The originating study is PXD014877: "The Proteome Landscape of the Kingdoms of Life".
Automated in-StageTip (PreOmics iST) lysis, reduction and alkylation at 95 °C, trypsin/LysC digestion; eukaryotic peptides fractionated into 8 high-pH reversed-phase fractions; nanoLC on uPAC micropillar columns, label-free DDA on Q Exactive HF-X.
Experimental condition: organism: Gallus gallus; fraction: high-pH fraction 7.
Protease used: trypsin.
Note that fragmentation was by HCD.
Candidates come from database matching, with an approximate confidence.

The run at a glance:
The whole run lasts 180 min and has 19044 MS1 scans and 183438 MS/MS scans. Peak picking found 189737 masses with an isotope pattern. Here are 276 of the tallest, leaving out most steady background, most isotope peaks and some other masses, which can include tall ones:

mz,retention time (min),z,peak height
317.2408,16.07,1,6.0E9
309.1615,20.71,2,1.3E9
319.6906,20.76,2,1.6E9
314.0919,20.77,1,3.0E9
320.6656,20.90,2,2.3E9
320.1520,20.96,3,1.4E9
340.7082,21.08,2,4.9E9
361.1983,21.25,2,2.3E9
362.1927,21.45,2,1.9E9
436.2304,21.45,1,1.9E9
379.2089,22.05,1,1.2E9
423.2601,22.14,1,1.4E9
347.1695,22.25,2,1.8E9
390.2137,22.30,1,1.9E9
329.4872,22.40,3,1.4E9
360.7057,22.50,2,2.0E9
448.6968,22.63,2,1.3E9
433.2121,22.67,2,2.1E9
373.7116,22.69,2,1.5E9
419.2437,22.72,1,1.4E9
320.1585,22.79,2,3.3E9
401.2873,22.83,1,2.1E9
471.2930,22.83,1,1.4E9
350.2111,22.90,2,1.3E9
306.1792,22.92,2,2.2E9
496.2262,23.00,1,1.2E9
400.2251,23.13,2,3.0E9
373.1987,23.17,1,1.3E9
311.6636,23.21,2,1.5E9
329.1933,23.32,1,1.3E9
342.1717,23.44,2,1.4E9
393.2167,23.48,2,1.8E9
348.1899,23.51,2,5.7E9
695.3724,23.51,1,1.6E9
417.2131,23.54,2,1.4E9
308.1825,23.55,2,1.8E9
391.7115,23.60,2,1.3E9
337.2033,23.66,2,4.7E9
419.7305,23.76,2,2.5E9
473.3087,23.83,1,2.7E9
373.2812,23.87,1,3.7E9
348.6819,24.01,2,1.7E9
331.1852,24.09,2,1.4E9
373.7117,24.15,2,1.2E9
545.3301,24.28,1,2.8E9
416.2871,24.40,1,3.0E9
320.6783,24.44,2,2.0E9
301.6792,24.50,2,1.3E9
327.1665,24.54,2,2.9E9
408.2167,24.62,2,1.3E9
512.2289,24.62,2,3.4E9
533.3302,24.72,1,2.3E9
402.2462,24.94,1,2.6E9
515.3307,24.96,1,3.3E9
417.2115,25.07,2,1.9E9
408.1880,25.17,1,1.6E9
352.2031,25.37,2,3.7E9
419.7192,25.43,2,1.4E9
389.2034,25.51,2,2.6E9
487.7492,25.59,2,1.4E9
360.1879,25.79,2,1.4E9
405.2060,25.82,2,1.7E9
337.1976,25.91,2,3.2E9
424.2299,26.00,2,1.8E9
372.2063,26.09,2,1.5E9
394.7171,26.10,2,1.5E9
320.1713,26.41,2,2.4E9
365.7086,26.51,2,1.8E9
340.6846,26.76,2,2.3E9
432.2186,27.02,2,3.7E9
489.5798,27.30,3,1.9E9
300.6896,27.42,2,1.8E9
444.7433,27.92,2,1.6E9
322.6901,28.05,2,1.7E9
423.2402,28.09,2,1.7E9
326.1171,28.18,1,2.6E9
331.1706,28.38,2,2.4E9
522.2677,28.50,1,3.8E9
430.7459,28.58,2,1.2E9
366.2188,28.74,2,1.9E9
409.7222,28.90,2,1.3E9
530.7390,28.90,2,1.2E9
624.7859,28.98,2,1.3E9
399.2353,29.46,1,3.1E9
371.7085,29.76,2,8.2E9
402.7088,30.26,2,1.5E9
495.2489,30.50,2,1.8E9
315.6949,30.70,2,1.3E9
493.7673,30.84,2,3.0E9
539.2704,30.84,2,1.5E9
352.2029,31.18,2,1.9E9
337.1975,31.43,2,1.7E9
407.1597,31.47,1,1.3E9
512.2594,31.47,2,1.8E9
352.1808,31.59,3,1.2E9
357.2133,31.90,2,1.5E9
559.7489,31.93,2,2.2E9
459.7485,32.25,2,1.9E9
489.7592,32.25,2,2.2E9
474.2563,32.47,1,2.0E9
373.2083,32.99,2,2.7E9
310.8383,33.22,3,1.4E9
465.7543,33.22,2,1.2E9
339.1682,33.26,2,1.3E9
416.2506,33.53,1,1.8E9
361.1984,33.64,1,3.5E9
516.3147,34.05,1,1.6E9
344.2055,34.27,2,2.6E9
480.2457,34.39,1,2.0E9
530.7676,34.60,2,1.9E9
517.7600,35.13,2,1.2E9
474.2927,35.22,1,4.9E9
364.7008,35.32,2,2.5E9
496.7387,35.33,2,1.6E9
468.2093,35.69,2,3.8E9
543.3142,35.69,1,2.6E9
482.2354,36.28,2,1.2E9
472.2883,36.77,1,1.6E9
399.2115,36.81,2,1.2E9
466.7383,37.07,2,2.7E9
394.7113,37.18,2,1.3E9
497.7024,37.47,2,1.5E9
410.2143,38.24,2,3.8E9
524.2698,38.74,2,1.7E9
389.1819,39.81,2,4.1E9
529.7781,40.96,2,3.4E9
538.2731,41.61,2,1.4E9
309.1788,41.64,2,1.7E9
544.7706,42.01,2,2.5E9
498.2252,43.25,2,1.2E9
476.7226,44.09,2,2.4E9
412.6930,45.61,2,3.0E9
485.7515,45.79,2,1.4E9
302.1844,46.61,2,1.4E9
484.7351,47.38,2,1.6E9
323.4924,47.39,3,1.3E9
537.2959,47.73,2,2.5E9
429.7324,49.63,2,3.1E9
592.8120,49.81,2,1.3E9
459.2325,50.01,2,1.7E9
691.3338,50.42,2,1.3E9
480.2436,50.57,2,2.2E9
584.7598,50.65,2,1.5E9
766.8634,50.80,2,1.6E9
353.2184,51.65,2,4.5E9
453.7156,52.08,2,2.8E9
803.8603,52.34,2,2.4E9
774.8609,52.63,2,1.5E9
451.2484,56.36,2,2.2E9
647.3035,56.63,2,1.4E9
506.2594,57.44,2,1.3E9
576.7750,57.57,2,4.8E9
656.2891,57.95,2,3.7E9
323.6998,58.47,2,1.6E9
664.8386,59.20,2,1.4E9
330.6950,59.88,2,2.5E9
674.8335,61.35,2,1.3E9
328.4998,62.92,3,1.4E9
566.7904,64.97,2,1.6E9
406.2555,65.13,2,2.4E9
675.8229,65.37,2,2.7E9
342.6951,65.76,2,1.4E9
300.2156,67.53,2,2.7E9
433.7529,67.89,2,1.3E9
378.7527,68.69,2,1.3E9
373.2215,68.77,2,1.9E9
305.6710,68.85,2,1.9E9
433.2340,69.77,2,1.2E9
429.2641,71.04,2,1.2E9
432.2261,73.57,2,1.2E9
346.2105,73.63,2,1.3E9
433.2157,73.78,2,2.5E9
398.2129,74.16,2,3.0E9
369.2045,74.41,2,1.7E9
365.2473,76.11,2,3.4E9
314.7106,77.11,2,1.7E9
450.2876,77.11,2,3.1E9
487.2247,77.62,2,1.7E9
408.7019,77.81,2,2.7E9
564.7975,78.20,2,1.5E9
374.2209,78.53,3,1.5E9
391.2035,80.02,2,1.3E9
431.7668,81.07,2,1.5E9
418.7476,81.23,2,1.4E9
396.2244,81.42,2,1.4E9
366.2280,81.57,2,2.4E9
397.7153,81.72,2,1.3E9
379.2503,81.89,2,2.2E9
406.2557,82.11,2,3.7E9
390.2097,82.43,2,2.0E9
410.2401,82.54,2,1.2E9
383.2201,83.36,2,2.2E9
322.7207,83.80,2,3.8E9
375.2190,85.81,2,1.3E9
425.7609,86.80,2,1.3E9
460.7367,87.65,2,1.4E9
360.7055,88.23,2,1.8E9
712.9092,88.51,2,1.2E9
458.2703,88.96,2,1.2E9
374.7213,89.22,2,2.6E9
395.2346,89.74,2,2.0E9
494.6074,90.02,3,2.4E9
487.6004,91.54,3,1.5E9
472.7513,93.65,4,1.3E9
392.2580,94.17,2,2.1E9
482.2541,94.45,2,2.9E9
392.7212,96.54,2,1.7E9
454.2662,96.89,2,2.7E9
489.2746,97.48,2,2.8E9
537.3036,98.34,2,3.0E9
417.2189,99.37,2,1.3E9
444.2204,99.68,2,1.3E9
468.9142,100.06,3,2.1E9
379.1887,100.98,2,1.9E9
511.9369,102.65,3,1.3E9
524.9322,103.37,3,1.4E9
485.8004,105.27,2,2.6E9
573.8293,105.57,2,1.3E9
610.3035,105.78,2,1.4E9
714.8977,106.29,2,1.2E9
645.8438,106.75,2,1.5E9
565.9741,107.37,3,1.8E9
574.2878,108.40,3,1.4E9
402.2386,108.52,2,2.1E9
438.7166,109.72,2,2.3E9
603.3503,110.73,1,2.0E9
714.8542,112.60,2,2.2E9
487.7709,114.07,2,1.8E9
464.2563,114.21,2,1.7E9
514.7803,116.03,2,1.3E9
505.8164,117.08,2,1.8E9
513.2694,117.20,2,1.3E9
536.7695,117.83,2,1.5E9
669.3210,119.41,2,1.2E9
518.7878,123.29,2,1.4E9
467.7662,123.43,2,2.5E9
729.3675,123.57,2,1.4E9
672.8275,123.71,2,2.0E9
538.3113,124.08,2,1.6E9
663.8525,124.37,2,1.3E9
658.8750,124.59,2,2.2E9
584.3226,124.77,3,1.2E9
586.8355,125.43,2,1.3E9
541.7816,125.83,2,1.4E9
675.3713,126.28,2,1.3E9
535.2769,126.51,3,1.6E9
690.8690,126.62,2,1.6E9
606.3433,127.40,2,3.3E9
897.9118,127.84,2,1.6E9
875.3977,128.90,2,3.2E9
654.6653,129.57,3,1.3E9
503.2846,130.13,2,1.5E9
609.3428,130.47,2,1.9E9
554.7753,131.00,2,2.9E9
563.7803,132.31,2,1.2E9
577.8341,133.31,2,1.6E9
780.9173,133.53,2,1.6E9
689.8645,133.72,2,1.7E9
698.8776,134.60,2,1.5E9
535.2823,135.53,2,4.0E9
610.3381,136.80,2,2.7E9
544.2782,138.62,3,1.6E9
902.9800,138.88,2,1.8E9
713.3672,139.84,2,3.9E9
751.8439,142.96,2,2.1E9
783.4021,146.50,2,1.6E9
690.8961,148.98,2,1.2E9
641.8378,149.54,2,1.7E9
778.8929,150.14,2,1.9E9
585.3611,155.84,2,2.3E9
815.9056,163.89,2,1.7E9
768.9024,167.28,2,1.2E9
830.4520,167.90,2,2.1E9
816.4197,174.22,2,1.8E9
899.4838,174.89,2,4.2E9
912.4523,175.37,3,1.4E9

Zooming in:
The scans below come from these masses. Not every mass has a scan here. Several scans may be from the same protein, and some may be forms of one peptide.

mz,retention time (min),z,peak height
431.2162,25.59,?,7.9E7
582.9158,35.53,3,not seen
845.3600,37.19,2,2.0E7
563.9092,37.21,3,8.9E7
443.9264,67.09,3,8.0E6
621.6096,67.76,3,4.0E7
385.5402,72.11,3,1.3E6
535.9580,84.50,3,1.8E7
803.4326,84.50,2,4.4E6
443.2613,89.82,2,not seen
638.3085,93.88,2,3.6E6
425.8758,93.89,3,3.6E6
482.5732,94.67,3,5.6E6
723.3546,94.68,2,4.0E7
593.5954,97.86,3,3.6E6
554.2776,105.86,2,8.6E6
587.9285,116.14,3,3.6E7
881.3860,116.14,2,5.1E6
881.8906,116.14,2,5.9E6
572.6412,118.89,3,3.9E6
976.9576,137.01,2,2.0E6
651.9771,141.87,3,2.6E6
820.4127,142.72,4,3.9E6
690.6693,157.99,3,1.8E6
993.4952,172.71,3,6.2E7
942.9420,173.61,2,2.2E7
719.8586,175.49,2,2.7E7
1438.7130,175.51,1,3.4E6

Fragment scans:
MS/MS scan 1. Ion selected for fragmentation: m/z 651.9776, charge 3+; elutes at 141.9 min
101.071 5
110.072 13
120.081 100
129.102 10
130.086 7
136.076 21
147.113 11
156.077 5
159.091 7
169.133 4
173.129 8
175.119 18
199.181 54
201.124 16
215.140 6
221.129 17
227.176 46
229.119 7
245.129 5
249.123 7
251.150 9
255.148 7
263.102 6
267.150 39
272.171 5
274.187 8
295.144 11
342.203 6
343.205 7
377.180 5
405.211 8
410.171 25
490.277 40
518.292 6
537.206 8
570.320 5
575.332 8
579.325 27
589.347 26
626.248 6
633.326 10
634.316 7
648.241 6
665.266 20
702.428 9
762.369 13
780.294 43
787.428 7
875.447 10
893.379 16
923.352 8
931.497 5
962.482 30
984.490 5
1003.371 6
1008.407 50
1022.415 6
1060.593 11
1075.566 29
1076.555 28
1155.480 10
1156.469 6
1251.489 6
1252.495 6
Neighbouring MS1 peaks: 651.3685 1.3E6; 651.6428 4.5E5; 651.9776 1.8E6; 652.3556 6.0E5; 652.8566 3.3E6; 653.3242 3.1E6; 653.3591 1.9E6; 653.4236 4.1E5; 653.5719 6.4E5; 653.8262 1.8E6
Putative peptide: TFDGHSDYVNDLVFAPR at M+1, probability 0.99
From: Nucleoporin Nup37 (NUP37, A0A8V0YCU0)
Peak assignments: {"imm. H": 110.072, "imm. F": 120.081, "imm. Y": 136.076, "y1": 175.119, "a2": 221.129, "b2": 249.123, "y2-NH3": 255.148, "y2": 272.171, "y3": 343.205, "internal YVN": 377.180, "y4": 490.277, "y5": 589.347, "b11++": 626.248, "y6": 702.428, "b8": 923.352, "y8": 931.497, "b9": 1022.415, "b11": 1251.489, "b11 iso1": 1252.495}

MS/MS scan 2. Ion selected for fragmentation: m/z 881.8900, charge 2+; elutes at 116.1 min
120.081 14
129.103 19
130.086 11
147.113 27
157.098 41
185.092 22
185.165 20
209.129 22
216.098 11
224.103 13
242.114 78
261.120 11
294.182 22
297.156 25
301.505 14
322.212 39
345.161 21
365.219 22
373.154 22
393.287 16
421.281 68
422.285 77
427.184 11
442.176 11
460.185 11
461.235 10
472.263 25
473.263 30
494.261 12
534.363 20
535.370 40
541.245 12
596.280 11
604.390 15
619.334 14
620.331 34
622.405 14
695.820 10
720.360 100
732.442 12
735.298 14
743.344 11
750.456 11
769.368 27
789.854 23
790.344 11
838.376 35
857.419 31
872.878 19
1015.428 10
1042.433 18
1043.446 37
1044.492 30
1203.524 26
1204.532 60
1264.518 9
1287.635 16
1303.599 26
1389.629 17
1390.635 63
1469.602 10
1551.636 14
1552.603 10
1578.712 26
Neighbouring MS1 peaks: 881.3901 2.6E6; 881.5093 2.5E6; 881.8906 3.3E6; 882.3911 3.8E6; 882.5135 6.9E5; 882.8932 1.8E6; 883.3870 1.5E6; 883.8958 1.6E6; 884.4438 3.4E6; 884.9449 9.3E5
Putative peptide: SPGMSVC[Carbamidomethyl]WHPEEAFK at M+1, probability 0.99
From: Nucleoporin Nup37 (NUP37, A0A8V0YCU0)
Peak assignments: {"imm. F": 120.081, "y1-H2O": 129.103, "y1-NH3": 130.086, "y1": 147.113, "a2": 157.098, "b2": 185.092, "b3-H2O": 224.103, "b3": 242.114, "y2": 294.182, "a4": 345.161, "y3": 365.219, "b4": 373.154, "internal PEEA": 427.184, "b5-H2O": 442.176, "b5": 460.185, "y4": 494.261, "b6-H2O": 541.245, "y6": 720.360, "y7": 857.419, "parent-NH3++": 872.878, "b9": 1042.433, "b9 iso1": 1043.446, "y9": 1203.524, "y9 iso1": 1204.532, "y11": 1389.629, "y11 iso1": 1390.635}

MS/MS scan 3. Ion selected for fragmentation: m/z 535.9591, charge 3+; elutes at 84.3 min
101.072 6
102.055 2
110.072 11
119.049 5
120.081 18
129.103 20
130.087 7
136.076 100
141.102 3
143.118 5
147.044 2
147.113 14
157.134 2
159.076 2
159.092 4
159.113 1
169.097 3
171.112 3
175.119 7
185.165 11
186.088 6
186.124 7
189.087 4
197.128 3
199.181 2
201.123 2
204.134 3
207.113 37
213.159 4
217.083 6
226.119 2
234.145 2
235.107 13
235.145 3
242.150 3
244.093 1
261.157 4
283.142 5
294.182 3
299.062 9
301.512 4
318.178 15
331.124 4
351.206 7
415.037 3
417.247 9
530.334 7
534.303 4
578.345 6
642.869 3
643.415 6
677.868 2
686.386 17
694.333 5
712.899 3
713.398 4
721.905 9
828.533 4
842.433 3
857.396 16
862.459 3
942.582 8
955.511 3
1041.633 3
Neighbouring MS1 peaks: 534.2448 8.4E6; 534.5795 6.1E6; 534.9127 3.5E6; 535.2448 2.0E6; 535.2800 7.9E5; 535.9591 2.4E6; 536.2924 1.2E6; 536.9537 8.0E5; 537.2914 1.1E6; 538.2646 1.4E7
Putative peptide: YASENVNK[Carbamidomethyl]LLVGNK, probability 0.90
From: Ras-related protein Rab-1A (RAB1A, P62820, Homo sapiens) (or a close relative)
Peak assignments: {"imm. E": 102.055, "y1-H2O": 129.103, "y1-NH3": 130.087, "imm. Y": 136.076, "y1": 147.113, "internal AS": 159.076, "internal LV-CO": 185.165, "internal SE-CO": 189.087, "a2": 207.113, "internal LV": 213.159, "internal SE": 217.083, "b2": 235.107, "internal EN": 244.093, "y2": 261.157, "y3": 318.178, "internal SEN": 331.124, "y4": 417.247, "y5": 530.334, "y10++": 578.345, "y11++": 642.869, "y6": 643.415, "y12-NH3++": 677.868, "y12++": 686.386, "y13-H2O++": 712.899, "y13-NH3++": 713.398, "y13++": 721.905, "y7": 828.533, "y8": 942.582}

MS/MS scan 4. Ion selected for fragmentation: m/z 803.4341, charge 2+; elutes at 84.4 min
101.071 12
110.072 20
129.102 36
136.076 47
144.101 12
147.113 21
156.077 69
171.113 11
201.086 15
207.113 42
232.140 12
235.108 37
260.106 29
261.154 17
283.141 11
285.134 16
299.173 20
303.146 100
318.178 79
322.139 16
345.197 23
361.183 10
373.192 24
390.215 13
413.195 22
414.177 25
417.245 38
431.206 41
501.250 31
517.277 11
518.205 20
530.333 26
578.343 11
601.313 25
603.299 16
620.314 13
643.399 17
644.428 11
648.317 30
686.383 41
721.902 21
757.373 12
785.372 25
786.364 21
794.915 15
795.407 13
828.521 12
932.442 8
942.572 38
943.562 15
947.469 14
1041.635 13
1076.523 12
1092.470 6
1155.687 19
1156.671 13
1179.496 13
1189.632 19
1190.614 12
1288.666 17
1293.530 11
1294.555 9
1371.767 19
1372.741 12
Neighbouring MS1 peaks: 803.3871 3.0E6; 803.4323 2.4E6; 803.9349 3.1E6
The same neutral mass as scan 3, in a different charge state and at about the same time. The peaks in common include that scan's y3, y4, y5, y7, y8, y10++, y12++ and y13++.
Putative peptide: YASENVNK[Carbamidomethyl]LLVGNK, probability 0.75
From: Ras-related protein Rab-1A (RAB1A, P62820, Homo sapiens) (or a close relative), if the peptide is right
Peak assignments: {"y1-H2O": 129.102, "imm. Y": 136.076, "y1": 147.113, "a2": 207.113, "b2": 235.108, "y2": 261.154, "y3": 318.178, "b3": 322.139, "y4": 417.245, "y5": 530.333, "y10++": 578.343, "y12++": 686.383, "y13++": 721.902, "parent-NH3++": 794.915, "y7": 828.521, "y8": 942.572, "y9": 1041.635, "b9": 1076.523, "y10": 1155.687, "b10": 1189.632, "b11": 1288.666, "y12": 1371.767}

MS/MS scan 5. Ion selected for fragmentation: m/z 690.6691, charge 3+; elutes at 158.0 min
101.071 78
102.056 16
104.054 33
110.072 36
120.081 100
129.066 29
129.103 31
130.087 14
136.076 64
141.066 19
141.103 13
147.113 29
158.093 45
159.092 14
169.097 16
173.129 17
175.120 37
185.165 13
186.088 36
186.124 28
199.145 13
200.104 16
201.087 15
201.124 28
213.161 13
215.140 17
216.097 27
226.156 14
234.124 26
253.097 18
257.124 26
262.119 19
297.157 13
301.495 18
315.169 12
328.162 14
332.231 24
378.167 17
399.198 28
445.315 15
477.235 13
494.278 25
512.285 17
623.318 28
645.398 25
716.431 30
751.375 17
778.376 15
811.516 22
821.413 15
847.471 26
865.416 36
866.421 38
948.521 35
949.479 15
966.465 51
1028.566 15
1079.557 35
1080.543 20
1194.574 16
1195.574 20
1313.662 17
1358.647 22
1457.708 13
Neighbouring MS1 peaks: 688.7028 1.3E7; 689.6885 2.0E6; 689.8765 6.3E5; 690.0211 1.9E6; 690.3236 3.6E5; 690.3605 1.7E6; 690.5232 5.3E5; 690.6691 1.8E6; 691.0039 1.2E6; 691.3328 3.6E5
Putative peptide: NATNVEQSFMTMAAEIK[Carbamidomethyl]K, probability 0.90
From: Ras-related protein Rab-1A (RAB1A, P62820, Homo sapiens)
Peak assignments: {"imm. Q": 101.071, "imm. E": 102.056, "imm. M": 104.054, "imm. F": 120.081, "y1-H2O": 129.103, "y1-NH3": 130.087, "y1": 147.113, "a2": 158.093, "b2": 186.088, "internal TNV-H2O": 297.157, "internal TNV": 315.169, "y2": 332.231, "y3": 445.315, "y5": 645.398, "y6": 716.431, "y7": 847.471, "y8": 948.521, "y9": 1079.557, "y11": 1313.662}

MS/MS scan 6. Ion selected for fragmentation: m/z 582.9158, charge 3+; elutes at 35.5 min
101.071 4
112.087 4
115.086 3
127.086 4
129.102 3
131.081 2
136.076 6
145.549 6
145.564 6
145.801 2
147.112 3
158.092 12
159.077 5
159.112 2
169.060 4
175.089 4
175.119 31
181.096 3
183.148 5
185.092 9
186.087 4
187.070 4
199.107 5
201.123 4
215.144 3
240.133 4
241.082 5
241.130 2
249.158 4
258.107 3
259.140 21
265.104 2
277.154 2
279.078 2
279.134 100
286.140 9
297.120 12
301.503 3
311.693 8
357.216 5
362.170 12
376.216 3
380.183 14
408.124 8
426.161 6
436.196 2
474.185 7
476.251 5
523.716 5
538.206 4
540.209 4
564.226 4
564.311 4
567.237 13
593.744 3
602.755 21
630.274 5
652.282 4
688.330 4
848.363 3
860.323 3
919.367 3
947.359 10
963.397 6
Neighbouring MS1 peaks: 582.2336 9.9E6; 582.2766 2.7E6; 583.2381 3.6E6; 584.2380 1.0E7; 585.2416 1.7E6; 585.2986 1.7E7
Putative peptide: EGQEVASVSDDH[Carbamidomethyl]TC[Carbamidomethyl]R, probability 0.90
From: Nucleoporin Nup37 (NUP37, A0A8V0YCU0)
Peak assignments: {"imm. Q": 101.071, "imm. R-NH3": 112.087, "y1-NH3": 158.092, "a2": 159.077, "b2-H2O": 169.060, "y1": 175.119, "b2": 187.070, "b3-H2O": 297.120, "b4-H2O": 426.161, "y3": 436.196, "y7++": 474.185, "y8++": 523.716, "y9++": 567.237, "y10-H2O++": 593.744, "y10++": 602.755, "y4": 630.274, "y11++": 652.282, "y6": 860.323, "y7": 947.359}

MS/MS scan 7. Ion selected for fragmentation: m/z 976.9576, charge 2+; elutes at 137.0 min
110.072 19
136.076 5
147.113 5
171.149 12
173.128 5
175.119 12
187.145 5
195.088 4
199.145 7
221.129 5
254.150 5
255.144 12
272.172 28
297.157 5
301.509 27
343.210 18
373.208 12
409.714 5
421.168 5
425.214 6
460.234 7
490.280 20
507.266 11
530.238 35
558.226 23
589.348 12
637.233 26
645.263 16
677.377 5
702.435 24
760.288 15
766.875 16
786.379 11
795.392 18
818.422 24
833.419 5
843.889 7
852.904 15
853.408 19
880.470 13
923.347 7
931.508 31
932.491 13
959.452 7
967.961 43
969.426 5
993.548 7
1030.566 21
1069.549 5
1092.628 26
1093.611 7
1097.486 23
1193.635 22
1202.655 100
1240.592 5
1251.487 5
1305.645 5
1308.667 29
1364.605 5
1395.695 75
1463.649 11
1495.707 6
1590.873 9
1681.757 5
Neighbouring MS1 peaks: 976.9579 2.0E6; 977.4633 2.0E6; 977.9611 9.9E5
Putative peptide: TFDGHSDYVNDLVFAPR, probability 0.99
From: Nucleoporin Nup37 (NUP37, A0A8V0YCU0)
Peak assignments: {"imm. H": 110.072, "imm. Y": 136.076, "y1": 175.119, "internal GH": 195.088, "a2": 221.129, "y2-NH3": 255.144, "y2": 272.172, "y3": 343.210, "b4": 421.168, "y4": 490.280, "y9-NH3++": 507.266, "a5": 530.238, "b5": 558.226, "y5": 589.348, "b6": 645.263, "y6": 702.435, "b7": 760.288, "y13++": 766.875, "y14-H2O++": 786.379, "y14++": 795.392, "y15-H2O++": 843.889, "y15++": 852.904, "y15++ iso1": 853.408, "b8": 923.347, "y8": 931.508, "parent-H2O++": 967.961, "y9": 1030.566, "y10": 1193.635, "b11": 1251.487, "y11": 1308.667, "y12": 1395.695, "b13": 1463.649, "b15": 1681.757}

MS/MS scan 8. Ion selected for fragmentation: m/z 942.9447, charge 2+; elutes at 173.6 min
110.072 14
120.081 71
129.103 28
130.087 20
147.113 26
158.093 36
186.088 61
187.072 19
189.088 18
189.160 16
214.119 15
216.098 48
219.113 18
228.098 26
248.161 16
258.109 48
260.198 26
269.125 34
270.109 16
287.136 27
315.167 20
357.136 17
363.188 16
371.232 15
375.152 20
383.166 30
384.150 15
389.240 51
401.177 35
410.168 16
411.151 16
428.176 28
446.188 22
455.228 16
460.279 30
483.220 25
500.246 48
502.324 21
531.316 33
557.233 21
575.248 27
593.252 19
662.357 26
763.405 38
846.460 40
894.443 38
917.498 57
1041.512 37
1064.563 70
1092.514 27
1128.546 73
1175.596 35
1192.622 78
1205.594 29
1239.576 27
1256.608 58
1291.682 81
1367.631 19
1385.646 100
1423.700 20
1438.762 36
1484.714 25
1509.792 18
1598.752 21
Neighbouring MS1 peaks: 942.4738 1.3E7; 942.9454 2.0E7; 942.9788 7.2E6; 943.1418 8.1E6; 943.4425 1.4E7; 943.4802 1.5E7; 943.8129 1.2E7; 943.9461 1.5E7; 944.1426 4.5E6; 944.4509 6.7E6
Compared with scan 5, this peptide measures about 185.11 Da lighter. Recurring here: that scan's b2 and y1. Moved by the same mass: scan 5's y3 to 260.198 (y2 here), y5 to 460.279 (y4 here), y6 to 531.316 (y5 here), y7 to 662.357 (y6 here), y8 to 763.405 (y7 here).
Putative peptide: NATNVEQSFMTMAAEIK, probability 0.99
From: Ras-related protein Rab-1A (RAB1A, P62820, Homo sapiens)
Peak assignments: {"imm. F": 120.081, "y1-H2O": 129.103, "y1-NH3": 130.087, "y1": 147.113, "a2": 158.093, "b2": 186.088, "internal NV": 214.119, "internal TN": 216.098, "internal EQ": 258.109, "y2": 260.198, "b3-H2O": 269.125, "b3-NH3": 270.109, "b3": 287.136, "internal TNV": 315.167, "y3-H2O": 371.232, "b4-H2O": 383.166, "b4-NH3": 384.150, "y3": 389.240, "b4": 401.177, "y4": 460.279, "b5-NH3": 483.220, "b5": 500.246, "y5": 531.316, "y6": 662.357, "y7": 763.405, "y8": 894.443, "y9": 1041.512, "y10": 1128.546, "y11-NH3": 1239.576, "y11": 1256.608, "y12-H2O": 1367.631, "y12": 1385.646, "y13": 1484.714, "y14": 1598.752}

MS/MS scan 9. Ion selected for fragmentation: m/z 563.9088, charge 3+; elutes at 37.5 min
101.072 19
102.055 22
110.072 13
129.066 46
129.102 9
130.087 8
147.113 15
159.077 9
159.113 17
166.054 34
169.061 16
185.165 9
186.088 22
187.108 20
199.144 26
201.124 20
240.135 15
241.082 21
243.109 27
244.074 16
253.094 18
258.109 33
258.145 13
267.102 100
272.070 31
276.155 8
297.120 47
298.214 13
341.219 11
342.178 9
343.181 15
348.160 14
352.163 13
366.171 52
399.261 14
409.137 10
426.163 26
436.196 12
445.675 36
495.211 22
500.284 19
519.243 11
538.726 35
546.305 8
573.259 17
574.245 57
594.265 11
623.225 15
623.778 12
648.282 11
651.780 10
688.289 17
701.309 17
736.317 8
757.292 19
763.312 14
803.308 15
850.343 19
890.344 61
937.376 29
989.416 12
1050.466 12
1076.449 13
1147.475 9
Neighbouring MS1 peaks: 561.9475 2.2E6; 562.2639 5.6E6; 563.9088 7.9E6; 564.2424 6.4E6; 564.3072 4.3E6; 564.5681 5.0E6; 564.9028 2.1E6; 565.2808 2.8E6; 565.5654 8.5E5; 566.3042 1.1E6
Compared with scan 6, the neutral mass is about 57.02 Da lighter. Recurring here: scan 6's y3. Moved by the same mass, divided by the ion's charge: scan 6's y4 to 573.259, y6 to 803.308, y7 to 890.344, y7++ to 445.675, y8++ to 495.211.
Putative peptide: EGQEVASVSDDHTC[Carbamidomethyl]R, probability 0.99
From: Nucleoporin Nup37 (NUP37, A0A8V0YCU0)
Peak assignments: {"imm. Q": 101.072, "a1": 102.055, "imm. H": 110.072, "a2": 159.077, "b2-H2O": 169.061, "internal VAS-H2O": 240.135, "internal VAS": 258.145, "b3-H2O": 297.120, "b4-H2O": 426.163, "y3": 436.196, "y7++": 445.675, "y8++": 495.211, "y9++": 538.726, "y4": 573.259, "y10++": 574.245, "y11++": 623.778, "y5": 688.289, "b7": 701.309, "y6": 803.308, "y7": 890.344, "y8": 989.416, "y9": 1076.449, "y10": 1147.475}

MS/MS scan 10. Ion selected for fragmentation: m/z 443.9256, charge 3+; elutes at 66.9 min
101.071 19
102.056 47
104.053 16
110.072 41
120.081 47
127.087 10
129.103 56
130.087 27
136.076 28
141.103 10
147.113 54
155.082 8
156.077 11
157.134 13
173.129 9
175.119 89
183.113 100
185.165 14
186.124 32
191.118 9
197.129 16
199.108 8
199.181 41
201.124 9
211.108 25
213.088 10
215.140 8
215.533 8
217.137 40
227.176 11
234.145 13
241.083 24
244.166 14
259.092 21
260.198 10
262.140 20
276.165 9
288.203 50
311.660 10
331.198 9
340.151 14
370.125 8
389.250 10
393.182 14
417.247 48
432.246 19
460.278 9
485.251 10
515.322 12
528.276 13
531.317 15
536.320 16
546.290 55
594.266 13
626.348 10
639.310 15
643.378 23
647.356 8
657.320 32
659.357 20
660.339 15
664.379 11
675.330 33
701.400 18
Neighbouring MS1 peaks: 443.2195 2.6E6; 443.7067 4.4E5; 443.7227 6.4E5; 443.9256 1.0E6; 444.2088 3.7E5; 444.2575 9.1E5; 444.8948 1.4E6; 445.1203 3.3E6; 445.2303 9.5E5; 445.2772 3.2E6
Putative peptide: no reliable match

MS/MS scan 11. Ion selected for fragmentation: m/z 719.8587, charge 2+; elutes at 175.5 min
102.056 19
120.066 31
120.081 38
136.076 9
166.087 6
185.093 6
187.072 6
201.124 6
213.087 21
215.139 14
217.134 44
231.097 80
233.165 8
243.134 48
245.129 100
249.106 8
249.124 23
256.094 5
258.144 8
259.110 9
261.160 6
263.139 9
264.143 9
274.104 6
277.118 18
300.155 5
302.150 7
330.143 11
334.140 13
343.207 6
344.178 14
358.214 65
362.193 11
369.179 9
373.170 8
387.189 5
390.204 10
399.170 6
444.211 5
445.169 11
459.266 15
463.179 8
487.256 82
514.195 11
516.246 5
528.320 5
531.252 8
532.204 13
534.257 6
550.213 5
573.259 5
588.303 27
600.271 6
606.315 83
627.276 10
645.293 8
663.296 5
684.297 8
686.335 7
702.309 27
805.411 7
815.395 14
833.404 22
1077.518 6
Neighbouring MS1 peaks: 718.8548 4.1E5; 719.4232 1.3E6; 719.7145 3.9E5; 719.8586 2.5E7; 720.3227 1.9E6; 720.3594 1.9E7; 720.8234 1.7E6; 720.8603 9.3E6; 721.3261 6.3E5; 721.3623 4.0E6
Putative peptide: EFADSLGIPFLET, probability 0.99
From: Ras-related protein Rab-1A (RAB1A, P62820, Homo sapiens) (or a close relative)
Peak assignments: {"a1": 102.056, "y1": 120.066, "imm. F": 120.081, "internal AD": 187.072, "internal SL": 201.124, "internal LE-CO": 215.139, "internal PF-CO": 217.134, "y2-H2O": 231.097, "internal FL-CO": 233.165, "internal LE": 243.134, "internal PF": 245.129, "y2": 249.106, "a2": 249.124, "internal ADS-H2O": 256.094, "internal SLG": 258.144, "b2-H2O": 259.110, "internal FL": 261.160, "internal ADS": 274.104, "b2": 277.118, "b3-H2O": 330.143, "internal FAD": 334.140, "y3-H2O": 344.178, "internal IPF": 358.214, "y3": 362.193, "internal DSLG": 373.170, "internal ADSL": 387.189, "internal FLE": 390.204, "b4-H2O": 445.169, "b4": 463.179, "internal PFLE": 487.256, "b5-H2O": 532.204, "b5": 550.213, "y5-H2O": 588.303, "y5": 606.315, "b6-H2O": 645.293, "b6": 663.296, "b7-H2O": 702.309, "a8": 805.411, "b8-H2O": 815.395, "b8": 833.404, "b10": 1077.518}

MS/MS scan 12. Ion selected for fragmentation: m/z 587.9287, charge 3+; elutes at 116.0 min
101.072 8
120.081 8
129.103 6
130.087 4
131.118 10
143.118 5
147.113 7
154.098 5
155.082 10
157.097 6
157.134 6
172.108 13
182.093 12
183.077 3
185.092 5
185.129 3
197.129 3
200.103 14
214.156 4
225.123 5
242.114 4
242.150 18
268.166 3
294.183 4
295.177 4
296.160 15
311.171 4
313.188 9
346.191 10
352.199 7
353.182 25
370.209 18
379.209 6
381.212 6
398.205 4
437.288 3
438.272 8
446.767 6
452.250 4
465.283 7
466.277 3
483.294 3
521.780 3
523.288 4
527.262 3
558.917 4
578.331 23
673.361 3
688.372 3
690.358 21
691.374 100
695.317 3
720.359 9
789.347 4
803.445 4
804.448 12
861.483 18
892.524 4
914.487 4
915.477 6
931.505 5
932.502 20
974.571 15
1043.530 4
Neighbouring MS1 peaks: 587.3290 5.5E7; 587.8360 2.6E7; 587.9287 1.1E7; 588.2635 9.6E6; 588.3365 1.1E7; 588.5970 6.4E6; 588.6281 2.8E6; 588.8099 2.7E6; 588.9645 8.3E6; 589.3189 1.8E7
Putative peptide: SPGMSVC[Carbamidomethyl]WHPEEAFK, probability 0.90
From: Nucleoporin Nup37 (NUP37, A0A8V0YCU0)
Peak assignments: {"imm. F": 120.081, "y1-H2O": 129.103, "y1-NH3": 130.087, "y1": 147.113, "a2": 157.097, "b2": 185.092, "b3": 242.114, "y2": 294.183, "y14+++": 558.917, "y11++": 695.317, "y6": 720.359, "y13++": 789.347}
Probably co-isolated: QALGIPAAASFK, charge 2, m/z 587.34; its peaks: b2 200.103, b3 313.188, b4 370.209, y3 381.212, y4 452.250, b5 483.294, y5 523.288, y7 691.374, y9 861.483, y10 974.571

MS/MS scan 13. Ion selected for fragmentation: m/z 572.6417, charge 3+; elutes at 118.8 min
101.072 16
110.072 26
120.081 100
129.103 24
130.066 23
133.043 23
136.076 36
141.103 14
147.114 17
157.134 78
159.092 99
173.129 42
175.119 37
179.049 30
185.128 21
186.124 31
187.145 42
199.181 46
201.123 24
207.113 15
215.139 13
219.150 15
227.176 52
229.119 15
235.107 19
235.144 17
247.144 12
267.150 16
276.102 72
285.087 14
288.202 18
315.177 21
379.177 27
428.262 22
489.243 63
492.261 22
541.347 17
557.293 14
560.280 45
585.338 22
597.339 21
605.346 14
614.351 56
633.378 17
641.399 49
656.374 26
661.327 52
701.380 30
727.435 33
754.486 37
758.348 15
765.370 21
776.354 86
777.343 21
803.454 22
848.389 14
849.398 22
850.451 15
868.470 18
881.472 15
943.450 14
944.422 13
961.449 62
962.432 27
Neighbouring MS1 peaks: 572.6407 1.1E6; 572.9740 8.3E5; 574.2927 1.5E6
Putative peptide: TIK[Carbamidomethyl]LQIWDTAGQER, probability 0.70
From: Ras-related protein Rab-1A (RAB1A, P62820, Homo sapiens) (or a close relative), if the peptide is right
Peak assignments: {"imm. Q": 101.072, "imm. W": 159.092, "y1": 175.119, "a2": 187.145, "b2": 215.139, "y4": 489.243, "y5": 560.280, "b5": 641.399, "y6": 661.327, "b6": 754.486, "y7-H2O": 758.348, "y7": 776.354, "y8-H2O": 944.422, "y8": 962.432}

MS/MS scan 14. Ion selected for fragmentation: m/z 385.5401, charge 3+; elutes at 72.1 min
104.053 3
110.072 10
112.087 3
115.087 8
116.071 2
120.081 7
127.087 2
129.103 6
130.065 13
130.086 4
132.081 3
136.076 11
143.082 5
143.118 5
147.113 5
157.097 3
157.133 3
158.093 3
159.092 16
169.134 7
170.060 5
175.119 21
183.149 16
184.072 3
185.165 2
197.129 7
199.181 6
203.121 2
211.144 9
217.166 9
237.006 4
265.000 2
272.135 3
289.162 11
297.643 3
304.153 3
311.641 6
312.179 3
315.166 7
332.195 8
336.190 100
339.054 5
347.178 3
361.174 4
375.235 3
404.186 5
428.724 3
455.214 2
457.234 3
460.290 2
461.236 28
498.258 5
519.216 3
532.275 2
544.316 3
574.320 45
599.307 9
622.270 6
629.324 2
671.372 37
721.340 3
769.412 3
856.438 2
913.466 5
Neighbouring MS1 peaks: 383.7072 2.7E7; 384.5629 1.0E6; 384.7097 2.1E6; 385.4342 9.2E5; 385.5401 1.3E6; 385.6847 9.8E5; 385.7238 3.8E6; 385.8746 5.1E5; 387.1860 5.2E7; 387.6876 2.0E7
Putative peptide: AAVGSGLTWHR, probability 0.98
From: Nucleoporin Nup37 (NUP37, A0A8V0YCU0)
Peak assignments: {"imm. H": 110.072, "imm. R-NH3": 112.087, "a2": 115.087, "b2": 143.082, "y1-NH3": 158.093, "imm. W": 159.092, "y1": 175.119, "y2": 312.179, "y7++": 428.724, "y8++": 457.234, "y3": 498.258, "y4": 599.307, "y6": 769.412, "y7": 856.438, "y8": 913.466}

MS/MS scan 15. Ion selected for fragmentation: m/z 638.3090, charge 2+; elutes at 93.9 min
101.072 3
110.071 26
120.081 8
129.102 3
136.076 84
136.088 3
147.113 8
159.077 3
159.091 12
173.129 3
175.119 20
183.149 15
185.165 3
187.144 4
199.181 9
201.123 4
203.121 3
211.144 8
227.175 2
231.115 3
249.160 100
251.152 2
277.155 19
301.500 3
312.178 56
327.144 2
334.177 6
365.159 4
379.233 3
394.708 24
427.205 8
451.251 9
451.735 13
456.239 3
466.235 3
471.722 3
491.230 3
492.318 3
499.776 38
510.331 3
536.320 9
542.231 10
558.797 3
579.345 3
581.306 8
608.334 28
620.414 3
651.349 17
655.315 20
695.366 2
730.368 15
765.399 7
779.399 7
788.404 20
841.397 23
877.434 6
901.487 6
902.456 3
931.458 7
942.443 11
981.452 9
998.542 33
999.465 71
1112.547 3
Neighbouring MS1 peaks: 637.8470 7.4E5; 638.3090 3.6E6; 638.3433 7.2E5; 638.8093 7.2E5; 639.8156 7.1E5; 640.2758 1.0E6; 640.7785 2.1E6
Putative peptide: YIGTWLDDHR, probability 0.99
From: ALS2 C-terminal like (ALS2L, A0A8V1A322)
Peak assignments: {"imm. H": 110.071, "imm. Y": 136.076, "internal GT": 159.077, "imm. W": 159.091, "y1": 175.119, "a2": 249.160, "b2": 277.155, "y2": 312.178, "b3": 334.177, "y3": 427.205, "y7++": 471.722, "y8-H2O++": 491.230, "y4": 542.231, "y5": 655.315, "y6": 841.397, "y7": 942.443, "y8-H2O": 981.452, "y8": 999.465, "y9": 1112.547}

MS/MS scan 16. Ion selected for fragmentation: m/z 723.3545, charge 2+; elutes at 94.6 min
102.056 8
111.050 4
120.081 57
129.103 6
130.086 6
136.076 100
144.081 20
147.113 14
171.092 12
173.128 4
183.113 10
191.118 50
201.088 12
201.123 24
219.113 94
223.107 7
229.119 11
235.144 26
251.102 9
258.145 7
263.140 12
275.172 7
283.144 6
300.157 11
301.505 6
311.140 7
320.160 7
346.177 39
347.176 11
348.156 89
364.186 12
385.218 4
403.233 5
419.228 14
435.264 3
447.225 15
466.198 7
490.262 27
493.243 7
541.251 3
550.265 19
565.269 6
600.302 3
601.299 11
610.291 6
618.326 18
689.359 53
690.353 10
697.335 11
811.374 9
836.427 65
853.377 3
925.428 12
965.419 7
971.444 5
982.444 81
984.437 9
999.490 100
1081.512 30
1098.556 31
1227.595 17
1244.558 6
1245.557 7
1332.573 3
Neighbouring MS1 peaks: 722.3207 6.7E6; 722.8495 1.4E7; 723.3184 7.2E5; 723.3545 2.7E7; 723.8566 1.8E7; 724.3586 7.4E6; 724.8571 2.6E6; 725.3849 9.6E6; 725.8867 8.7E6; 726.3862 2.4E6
Putative peptide: FAEVYFAQSQQK, probability 0.99
From: Malectin (MLEC, A0A8V1A1R4)
Peak assignments: {"imm. E": 102.056, "imm. F": 120.081, "y1-H2O": 129.103, "y1-NH3": 130.086, "imm. Y": 136.076, "y1": 147.113, "a2": 191.118, "internal AE": 201.088, "b2": 219.113, "internal EV": 229.119, "internal VY-CO": 235.144, "y2-NH3": 258.145, "internal VY": 263.140, "y2": 275.172, "internal YF-CO": 283.144, "internal AEV": 300.157, "internal YF": 311.140, "a3": 320.160, "b3": 348.156, "y3-H2O": 385.218, "y3": 403.233, "a4": 419.228, "b4": 447.225, "y4": 490.262, "y5-NH3": 601.299, "b5": 610.291, "y5": 618.326, "y6": 689.359, "y7": 836.427, "y8": 999.490, "y9": 1098.556, "y10": 1227.595}
Probably co-isolated: LSYVGNNFGSGAMK, charge 2, m/z 722.85; its peaks: b2 201.123, b3 364.186, y5 493.243, y6 550.265, y7 697.335, y8 811.374, y10 982.444, y11 1081.512

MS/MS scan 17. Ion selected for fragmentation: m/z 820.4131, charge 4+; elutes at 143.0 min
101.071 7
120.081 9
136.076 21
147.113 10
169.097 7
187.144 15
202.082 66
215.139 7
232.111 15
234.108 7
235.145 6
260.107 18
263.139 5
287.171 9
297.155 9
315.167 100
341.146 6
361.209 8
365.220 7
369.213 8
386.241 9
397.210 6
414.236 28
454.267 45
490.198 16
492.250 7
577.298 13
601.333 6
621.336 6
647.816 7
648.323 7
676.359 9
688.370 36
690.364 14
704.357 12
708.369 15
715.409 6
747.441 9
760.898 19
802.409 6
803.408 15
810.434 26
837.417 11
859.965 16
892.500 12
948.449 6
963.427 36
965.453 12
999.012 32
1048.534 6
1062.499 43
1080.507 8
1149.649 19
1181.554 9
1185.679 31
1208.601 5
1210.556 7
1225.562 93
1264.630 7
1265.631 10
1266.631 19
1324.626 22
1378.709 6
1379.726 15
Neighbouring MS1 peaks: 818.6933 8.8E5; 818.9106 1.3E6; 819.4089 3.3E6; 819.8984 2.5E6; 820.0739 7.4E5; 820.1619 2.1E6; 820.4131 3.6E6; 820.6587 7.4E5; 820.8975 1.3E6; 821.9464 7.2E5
Putative peptide: TITSSYYRGAHGIIVVYDVTDQESFNNVK at M+2, probability 0.99
From: Ras-related protein Rab-1A (RAB1A, P62820, Homo sapiens)
Peak assignments: {"imm. Q": 101.071, "imm. F": 120.081, "imm. Y": 136.076, "y1": 147.113, "a2": 187.144, "b2": 215.139, "y5": 621.336, "b12++": 647.816, "b12++ iso1": 648.323, "y6-H2O": 690.364, "b13++": 704.357, "y6": 708.369, "b14++": 760.898, "b15++": 810.434, "y7": 837.417, "b16++": 859.965, "y8-NH3": 948.449, "b18++": 999.012, "b19++": 1048.534, "y9-H2O": 1062.499, "y9": 1080.507, "y10": 1181.554}

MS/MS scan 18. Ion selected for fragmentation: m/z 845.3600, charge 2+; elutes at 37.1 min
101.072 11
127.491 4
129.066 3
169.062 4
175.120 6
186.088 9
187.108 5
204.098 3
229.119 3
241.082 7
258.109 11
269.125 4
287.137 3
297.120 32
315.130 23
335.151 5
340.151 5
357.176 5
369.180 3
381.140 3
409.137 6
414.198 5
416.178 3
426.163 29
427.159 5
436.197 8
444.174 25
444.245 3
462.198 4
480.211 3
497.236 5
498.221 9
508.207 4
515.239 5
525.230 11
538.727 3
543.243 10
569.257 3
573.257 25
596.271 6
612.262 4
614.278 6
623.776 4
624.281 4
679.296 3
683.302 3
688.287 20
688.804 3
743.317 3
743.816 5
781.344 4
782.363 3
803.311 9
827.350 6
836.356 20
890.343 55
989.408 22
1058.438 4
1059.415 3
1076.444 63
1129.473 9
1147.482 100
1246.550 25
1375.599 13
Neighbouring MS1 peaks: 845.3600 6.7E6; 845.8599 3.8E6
The same neutral mass as scan 9, in a different charge state and at about the same time. Shared peaks include scan 9's y5, y6, y7, y8, y9, y9++, y10 and y11++.
Putative peptide: EGQEVASVSDDHTC[Carbamidomethyl]R, probability 0.99
From: Nucleoporin Nup37 (NUP37, A0A8V0YCU0)
Peak assignments: {"imm. Q": 101.072, "b2-H2O": 169.062, "y1": 175.120, "internal GQ": 186.088, "internal SV": 187.108, "internal EV": 229.119, "internal QE": 258.109, "a3": 287.137, "b3-H2O": 297.120, "b3": 315.130, "y2": 335.151, "internal QEV": 357.176, "internal GQEV": 414.198, "a4": 416.178, "b4-H2O": 426.163, "y3": 436.197, "b4": 444.174, "b5-H2O": 525.230, "y9++": 538.727, "b5": 543.243, "y4": 573.257, "b6-H2O": 596.271, "b6": 614.278, "y11++": 623.776, "y11++ iso1": 624.281, "y12-H2O++": 679.296, "b7-H2O": 683.302, "y5": 688.287, "y13-H2O++": 743.317, "y13-NH3++": 743.816, "b8-H2O": 782.363, "y6": 803.311, "parent-H2O++": 836.356, "y7": 890.343, "y8": 989.408, "y9-H2O": 1058.438, "y9-NH3": 1059.415, "y9": 1076.444, "y10-H2O": 1129.473, "y10": 1147.482, "y11": 1246.550, "y12": 1375.599}

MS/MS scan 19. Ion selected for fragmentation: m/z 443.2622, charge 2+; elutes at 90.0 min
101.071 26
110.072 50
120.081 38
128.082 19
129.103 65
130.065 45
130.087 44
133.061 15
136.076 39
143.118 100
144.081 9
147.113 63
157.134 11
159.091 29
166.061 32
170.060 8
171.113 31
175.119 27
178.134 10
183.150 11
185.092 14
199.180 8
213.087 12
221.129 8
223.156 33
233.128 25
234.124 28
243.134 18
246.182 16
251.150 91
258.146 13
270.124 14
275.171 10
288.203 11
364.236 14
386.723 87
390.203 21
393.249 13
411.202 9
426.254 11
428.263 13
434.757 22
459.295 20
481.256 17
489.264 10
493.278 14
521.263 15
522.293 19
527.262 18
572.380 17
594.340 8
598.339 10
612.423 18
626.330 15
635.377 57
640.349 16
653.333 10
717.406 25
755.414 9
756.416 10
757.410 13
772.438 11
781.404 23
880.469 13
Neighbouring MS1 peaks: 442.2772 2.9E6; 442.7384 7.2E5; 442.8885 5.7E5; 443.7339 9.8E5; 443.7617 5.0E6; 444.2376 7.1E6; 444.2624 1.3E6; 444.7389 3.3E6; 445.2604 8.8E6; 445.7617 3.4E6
Putative peptide: LHIEFVK, probability 0.95
From: Malectin (MLEC, A0A8V1A1R4)
Peak assignments: {"imm. H": 110.072, "imm. F": 120.081, "y1-H2O": 129.103, "y1-NH3": 130.087, "y1": 147.113, "a2": 223.156, "y2": 246.182, "b2": 251.150, "b3": 364.236, "y6++": 386.723, "internal IEF": 390.203, "y3": 393.249, "b4": 493.278, "y4": 522.293, "internal HIEF": 527.262, "y5": 635.377, "b5": 640.349, "y6-NH3": 755.414, "y6": 772.438}

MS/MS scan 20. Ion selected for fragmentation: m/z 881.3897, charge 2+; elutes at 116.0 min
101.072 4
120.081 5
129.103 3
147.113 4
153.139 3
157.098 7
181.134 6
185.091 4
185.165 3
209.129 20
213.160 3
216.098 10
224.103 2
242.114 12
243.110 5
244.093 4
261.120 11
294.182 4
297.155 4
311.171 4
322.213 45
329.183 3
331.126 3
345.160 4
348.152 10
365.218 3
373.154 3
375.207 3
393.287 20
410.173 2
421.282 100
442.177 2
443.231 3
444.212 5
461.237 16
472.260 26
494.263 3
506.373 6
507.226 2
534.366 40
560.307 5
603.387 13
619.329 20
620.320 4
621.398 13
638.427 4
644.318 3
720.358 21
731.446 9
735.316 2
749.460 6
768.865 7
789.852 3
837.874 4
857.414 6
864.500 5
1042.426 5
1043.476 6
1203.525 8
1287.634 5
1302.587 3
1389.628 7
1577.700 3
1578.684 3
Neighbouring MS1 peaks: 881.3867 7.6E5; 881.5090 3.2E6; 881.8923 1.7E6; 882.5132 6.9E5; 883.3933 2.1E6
Same neutral mass as scan 12, in a different charge state and at about the same time. The peaks in common include that scan's b2, b3, y1, y2 and y6.
Putative peptide: SPGMSVC[Carbamidomethyl]WHPEEAFK, probability 0.99
From: Nucleoporin Nup37 (NUP37, A0A8V0YCU0)
Peak assignments: {"imm. F": 120.081, "y1-H2O": 129.103, "y1": 147.113, "a2": 157.098, "b2": 185.091, "b3-H2O": 224.103, "b3": 242.114, "y2": 294.182, "a4": 345.160, "y3": 365.218, "b4": 373.154, "b5-H2O": 442.177, "y4": 494.263, "y6": 720.358, "y14++": 837.874, "y7": 857.414, "b9": 1042.426, "y9": 1203.525, "y10": 1302.587, "y11": 1389.628, "y13": 1577.700}

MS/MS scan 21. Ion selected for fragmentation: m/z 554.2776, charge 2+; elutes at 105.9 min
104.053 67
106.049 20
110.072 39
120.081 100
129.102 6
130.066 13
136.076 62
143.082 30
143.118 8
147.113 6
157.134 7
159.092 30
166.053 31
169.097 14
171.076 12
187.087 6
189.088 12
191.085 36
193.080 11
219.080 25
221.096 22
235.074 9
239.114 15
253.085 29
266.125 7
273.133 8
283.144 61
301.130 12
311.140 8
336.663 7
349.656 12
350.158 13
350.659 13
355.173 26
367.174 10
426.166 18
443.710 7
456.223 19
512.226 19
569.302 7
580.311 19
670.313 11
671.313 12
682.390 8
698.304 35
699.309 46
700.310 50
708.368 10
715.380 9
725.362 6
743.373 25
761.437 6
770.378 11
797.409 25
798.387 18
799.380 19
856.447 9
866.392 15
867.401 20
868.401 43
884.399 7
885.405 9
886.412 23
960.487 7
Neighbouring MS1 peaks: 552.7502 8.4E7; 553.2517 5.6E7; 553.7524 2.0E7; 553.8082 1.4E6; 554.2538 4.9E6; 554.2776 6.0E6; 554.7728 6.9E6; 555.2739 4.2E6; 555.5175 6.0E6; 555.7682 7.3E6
Putative peptide: FYDLITHQA, probability 0.90
From: Nucleoporin Nup37 (NUP37, A0A8V0YCU0)
Peak assignments: {"imm. H": 110.072, "imm. F": 120.081, "imm. Y": 136.076, "a2": 283.144, "b2": 311.140, "y3": 355.173, "internal THQ": 367.174, "b3": 426.166, "y4": 456.223, "y5": 569.302, "y6": 682.390, "y7": 797.409, "y8": 960.487}

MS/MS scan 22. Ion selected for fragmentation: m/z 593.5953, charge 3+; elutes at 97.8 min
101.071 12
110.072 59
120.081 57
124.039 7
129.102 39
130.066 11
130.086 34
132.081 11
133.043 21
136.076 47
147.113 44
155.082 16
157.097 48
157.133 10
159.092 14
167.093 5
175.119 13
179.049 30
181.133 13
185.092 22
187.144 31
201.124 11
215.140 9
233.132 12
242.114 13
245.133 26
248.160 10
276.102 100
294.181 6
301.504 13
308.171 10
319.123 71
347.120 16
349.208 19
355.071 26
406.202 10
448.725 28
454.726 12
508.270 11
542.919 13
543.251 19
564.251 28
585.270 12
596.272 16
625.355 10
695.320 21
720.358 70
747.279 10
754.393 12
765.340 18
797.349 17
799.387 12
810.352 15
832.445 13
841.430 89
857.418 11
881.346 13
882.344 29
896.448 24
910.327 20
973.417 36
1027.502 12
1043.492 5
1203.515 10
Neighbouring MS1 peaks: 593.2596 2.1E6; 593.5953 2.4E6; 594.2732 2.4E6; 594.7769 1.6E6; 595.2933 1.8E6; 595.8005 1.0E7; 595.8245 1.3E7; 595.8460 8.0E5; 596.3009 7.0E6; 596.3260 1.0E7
Putative peptide: SPGM[Oxidation]SVC[Carbamidomethyl]WHPEEAFK at M+1, probability 0.99
From: Nucleoporin Nup37 (NUP37, A0A8V0YCU0)
Peak assignments: {"imm. H": 110.072, "imm. F": 120.081, "y1-H2O": 129.102, "y1-NH3": 130.086, "imm. C(cam)": 133.043, "y1": 147.113, "a2": 157.097, "imm. W": 159.092, "b2": 185.092, "b3": 242.114, "y2": 294.181, "y14+++": 564.251, "y11++": 695.320, "y6": 720.358, "y13++": 797.349, "y7": 857.418, "y8": 1043.492, "y9": 1203.515}

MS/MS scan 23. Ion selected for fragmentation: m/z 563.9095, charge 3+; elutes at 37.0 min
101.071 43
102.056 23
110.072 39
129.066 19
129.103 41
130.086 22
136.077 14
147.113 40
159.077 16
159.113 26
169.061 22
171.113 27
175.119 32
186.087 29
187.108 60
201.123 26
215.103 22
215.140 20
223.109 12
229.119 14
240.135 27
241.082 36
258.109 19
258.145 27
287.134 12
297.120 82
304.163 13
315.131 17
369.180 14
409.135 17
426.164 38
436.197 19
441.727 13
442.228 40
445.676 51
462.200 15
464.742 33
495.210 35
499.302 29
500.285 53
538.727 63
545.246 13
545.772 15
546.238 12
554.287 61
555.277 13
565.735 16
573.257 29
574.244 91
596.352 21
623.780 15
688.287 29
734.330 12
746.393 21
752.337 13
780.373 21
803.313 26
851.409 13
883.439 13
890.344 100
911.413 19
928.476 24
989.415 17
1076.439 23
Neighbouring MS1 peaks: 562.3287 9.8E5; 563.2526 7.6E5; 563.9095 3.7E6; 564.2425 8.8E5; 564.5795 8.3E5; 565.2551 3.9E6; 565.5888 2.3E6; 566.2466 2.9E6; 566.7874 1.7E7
The same neutral mass as scan 18, in a different charge state and at about the same time. The peaks in common include scan 18's y4, y5, y6, y7, y8, y9, y9++ and y11++.
Putative peptide: EGQEVASVSDDHTC[Carbamidomethyl]R, probability 0.99
From: Nucleoporin Nup37 (NUP37, A0A8V0YCU0)
Peak assignments: {"imm. Q": 101.071, "a1": 102.056, "imm. H": 110.072, "a2": 159.077, "internal SV-CO": 159.113, "b2-H2O": 169.061, "internal VA": 171.113, "y1": 175.119, "internal GQ": 186.087, "internal SV": 187.108, "internal EV-CO": 201.123, "internal EV": 229.119, "internal VAS-H2O": 240.135, "internal QE": 258.109, "internal VAS": 258.145, "y4++": 287.134, "b3-H2O": 297.120, "b3": 315.131, "b4-H2O": 426.164, "y3": 436.197, "y7++": 445.676, "y8++": 495.210, "y9++": 538.727, "y10-NH3++": 565.735, "y4": 573.257, "y10++": 574.244, "y11++": 623.780, "y5": 688.287, "y13++": 752.337, "y6": 803.313, "y7": 890.344, "y8": 989.415, "y9": 1076.439}

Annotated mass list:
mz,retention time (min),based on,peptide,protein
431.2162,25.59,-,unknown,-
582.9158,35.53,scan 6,EGQEVASVSDDH[Carbamidomethyl]TC[Carbamidomethyl]R,NUP37
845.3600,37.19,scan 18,EGQEVASVSDDHTC[Carbamidomethyl]R,NUP37
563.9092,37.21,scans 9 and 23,EGQEVASVSDDHTC[Carbamidomethyl]R,NUP37
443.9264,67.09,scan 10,unknown,-
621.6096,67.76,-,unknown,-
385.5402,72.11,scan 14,AAVGSGLTWHR,NUP37
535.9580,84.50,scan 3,YASENVNK[Carbamidomethyl]LLVGNK,RAB1A (or a close relative)
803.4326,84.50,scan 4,YASENVNK[Carbamidomethyl]LLVGNK (uncertain),"RAB1A (or a close relative), if the peptide is right"
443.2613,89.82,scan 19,LHIEFVK,MLEC
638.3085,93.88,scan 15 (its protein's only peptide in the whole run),YIGTWLDDHR,ALS2L (rests on one peptide)
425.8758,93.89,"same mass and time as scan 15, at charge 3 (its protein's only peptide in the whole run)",YIGTWLDDHR,ALS2L (rests on one peptide)
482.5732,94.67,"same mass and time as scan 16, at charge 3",FAEVYFAQSQQK,MLEC
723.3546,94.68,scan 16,FAEVYFAQSQQK,MLEC
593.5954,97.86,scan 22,SPGM[Oxidation]SVC[Carbamidomethyl]WHPEEAFK at M+1,NUP37
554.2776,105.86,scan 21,FYDLITHQA,NUP37
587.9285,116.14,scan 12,SPGMSVC[Carbamidomethyl]WHPEEAFK,NUP37
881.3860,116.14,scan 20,SPGMSVC[Carbamidomethyl]WHPEEAFK,NUP37
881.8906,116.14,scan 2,SPGMSVC[Carbamidomethyl]WHPEEAFK at M+1,NUP37
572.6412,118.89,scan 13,TIK[Carbamidomethyl]LQIWDTAGQER (uncertain),"RAB1A (or a close relative), if the peptide is right"
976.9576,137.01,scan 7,TFDGHSDYVNDLVFAPR,NUP37
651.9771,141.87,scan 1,TFDGHSDYVNDLVFAPR at M+1,NUP37
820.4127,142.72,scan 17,TITSSYYRGAHGIIVVYDVTDQESFNNVK at M+2,RAB1A
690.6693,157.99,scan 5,NATNVEQSFMTMAAEIK[Carbamidomethyl]K,RAB1A
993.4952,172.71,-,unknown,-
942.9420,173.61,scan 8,NATNVEQSFMTMAAEIK,RAB1A
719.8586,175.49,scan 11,EFADSLGIPFLET,RAB1A (or a close relative)
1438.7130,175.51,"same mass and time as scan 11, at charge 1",EFADSLGIPFLET,RAB1A (or a close relative)

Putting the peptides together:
- Scans 1, 2, 6, 7, 9, 12, 14, 18, 20, 21, 22 and 23: 5 peptides of Nucleoporin Nup37 (NUP37, A0A8V0YCU0). These scans cover residues 119-150, 166-180, 192-200 and 296-306 of its 347 residues.
- Scans 3, 5, 8, 11 and 17: 5 peptides of Ras-related protein Rab-1A (RAB1A, P62820, Homo sapiens). These scans cover residues 75-103, 112-125, 141-153 and 157-174 of its 205 residues. 2 of the peptides could also come from a close relative. Scans 4 and 13 may belong here too.
- Scans 16 and 19: 2 peptides of Malectin (MLEC, A0A8V1A1R4). These scans cover residues 113-124 and 177-183 of its 278 residues.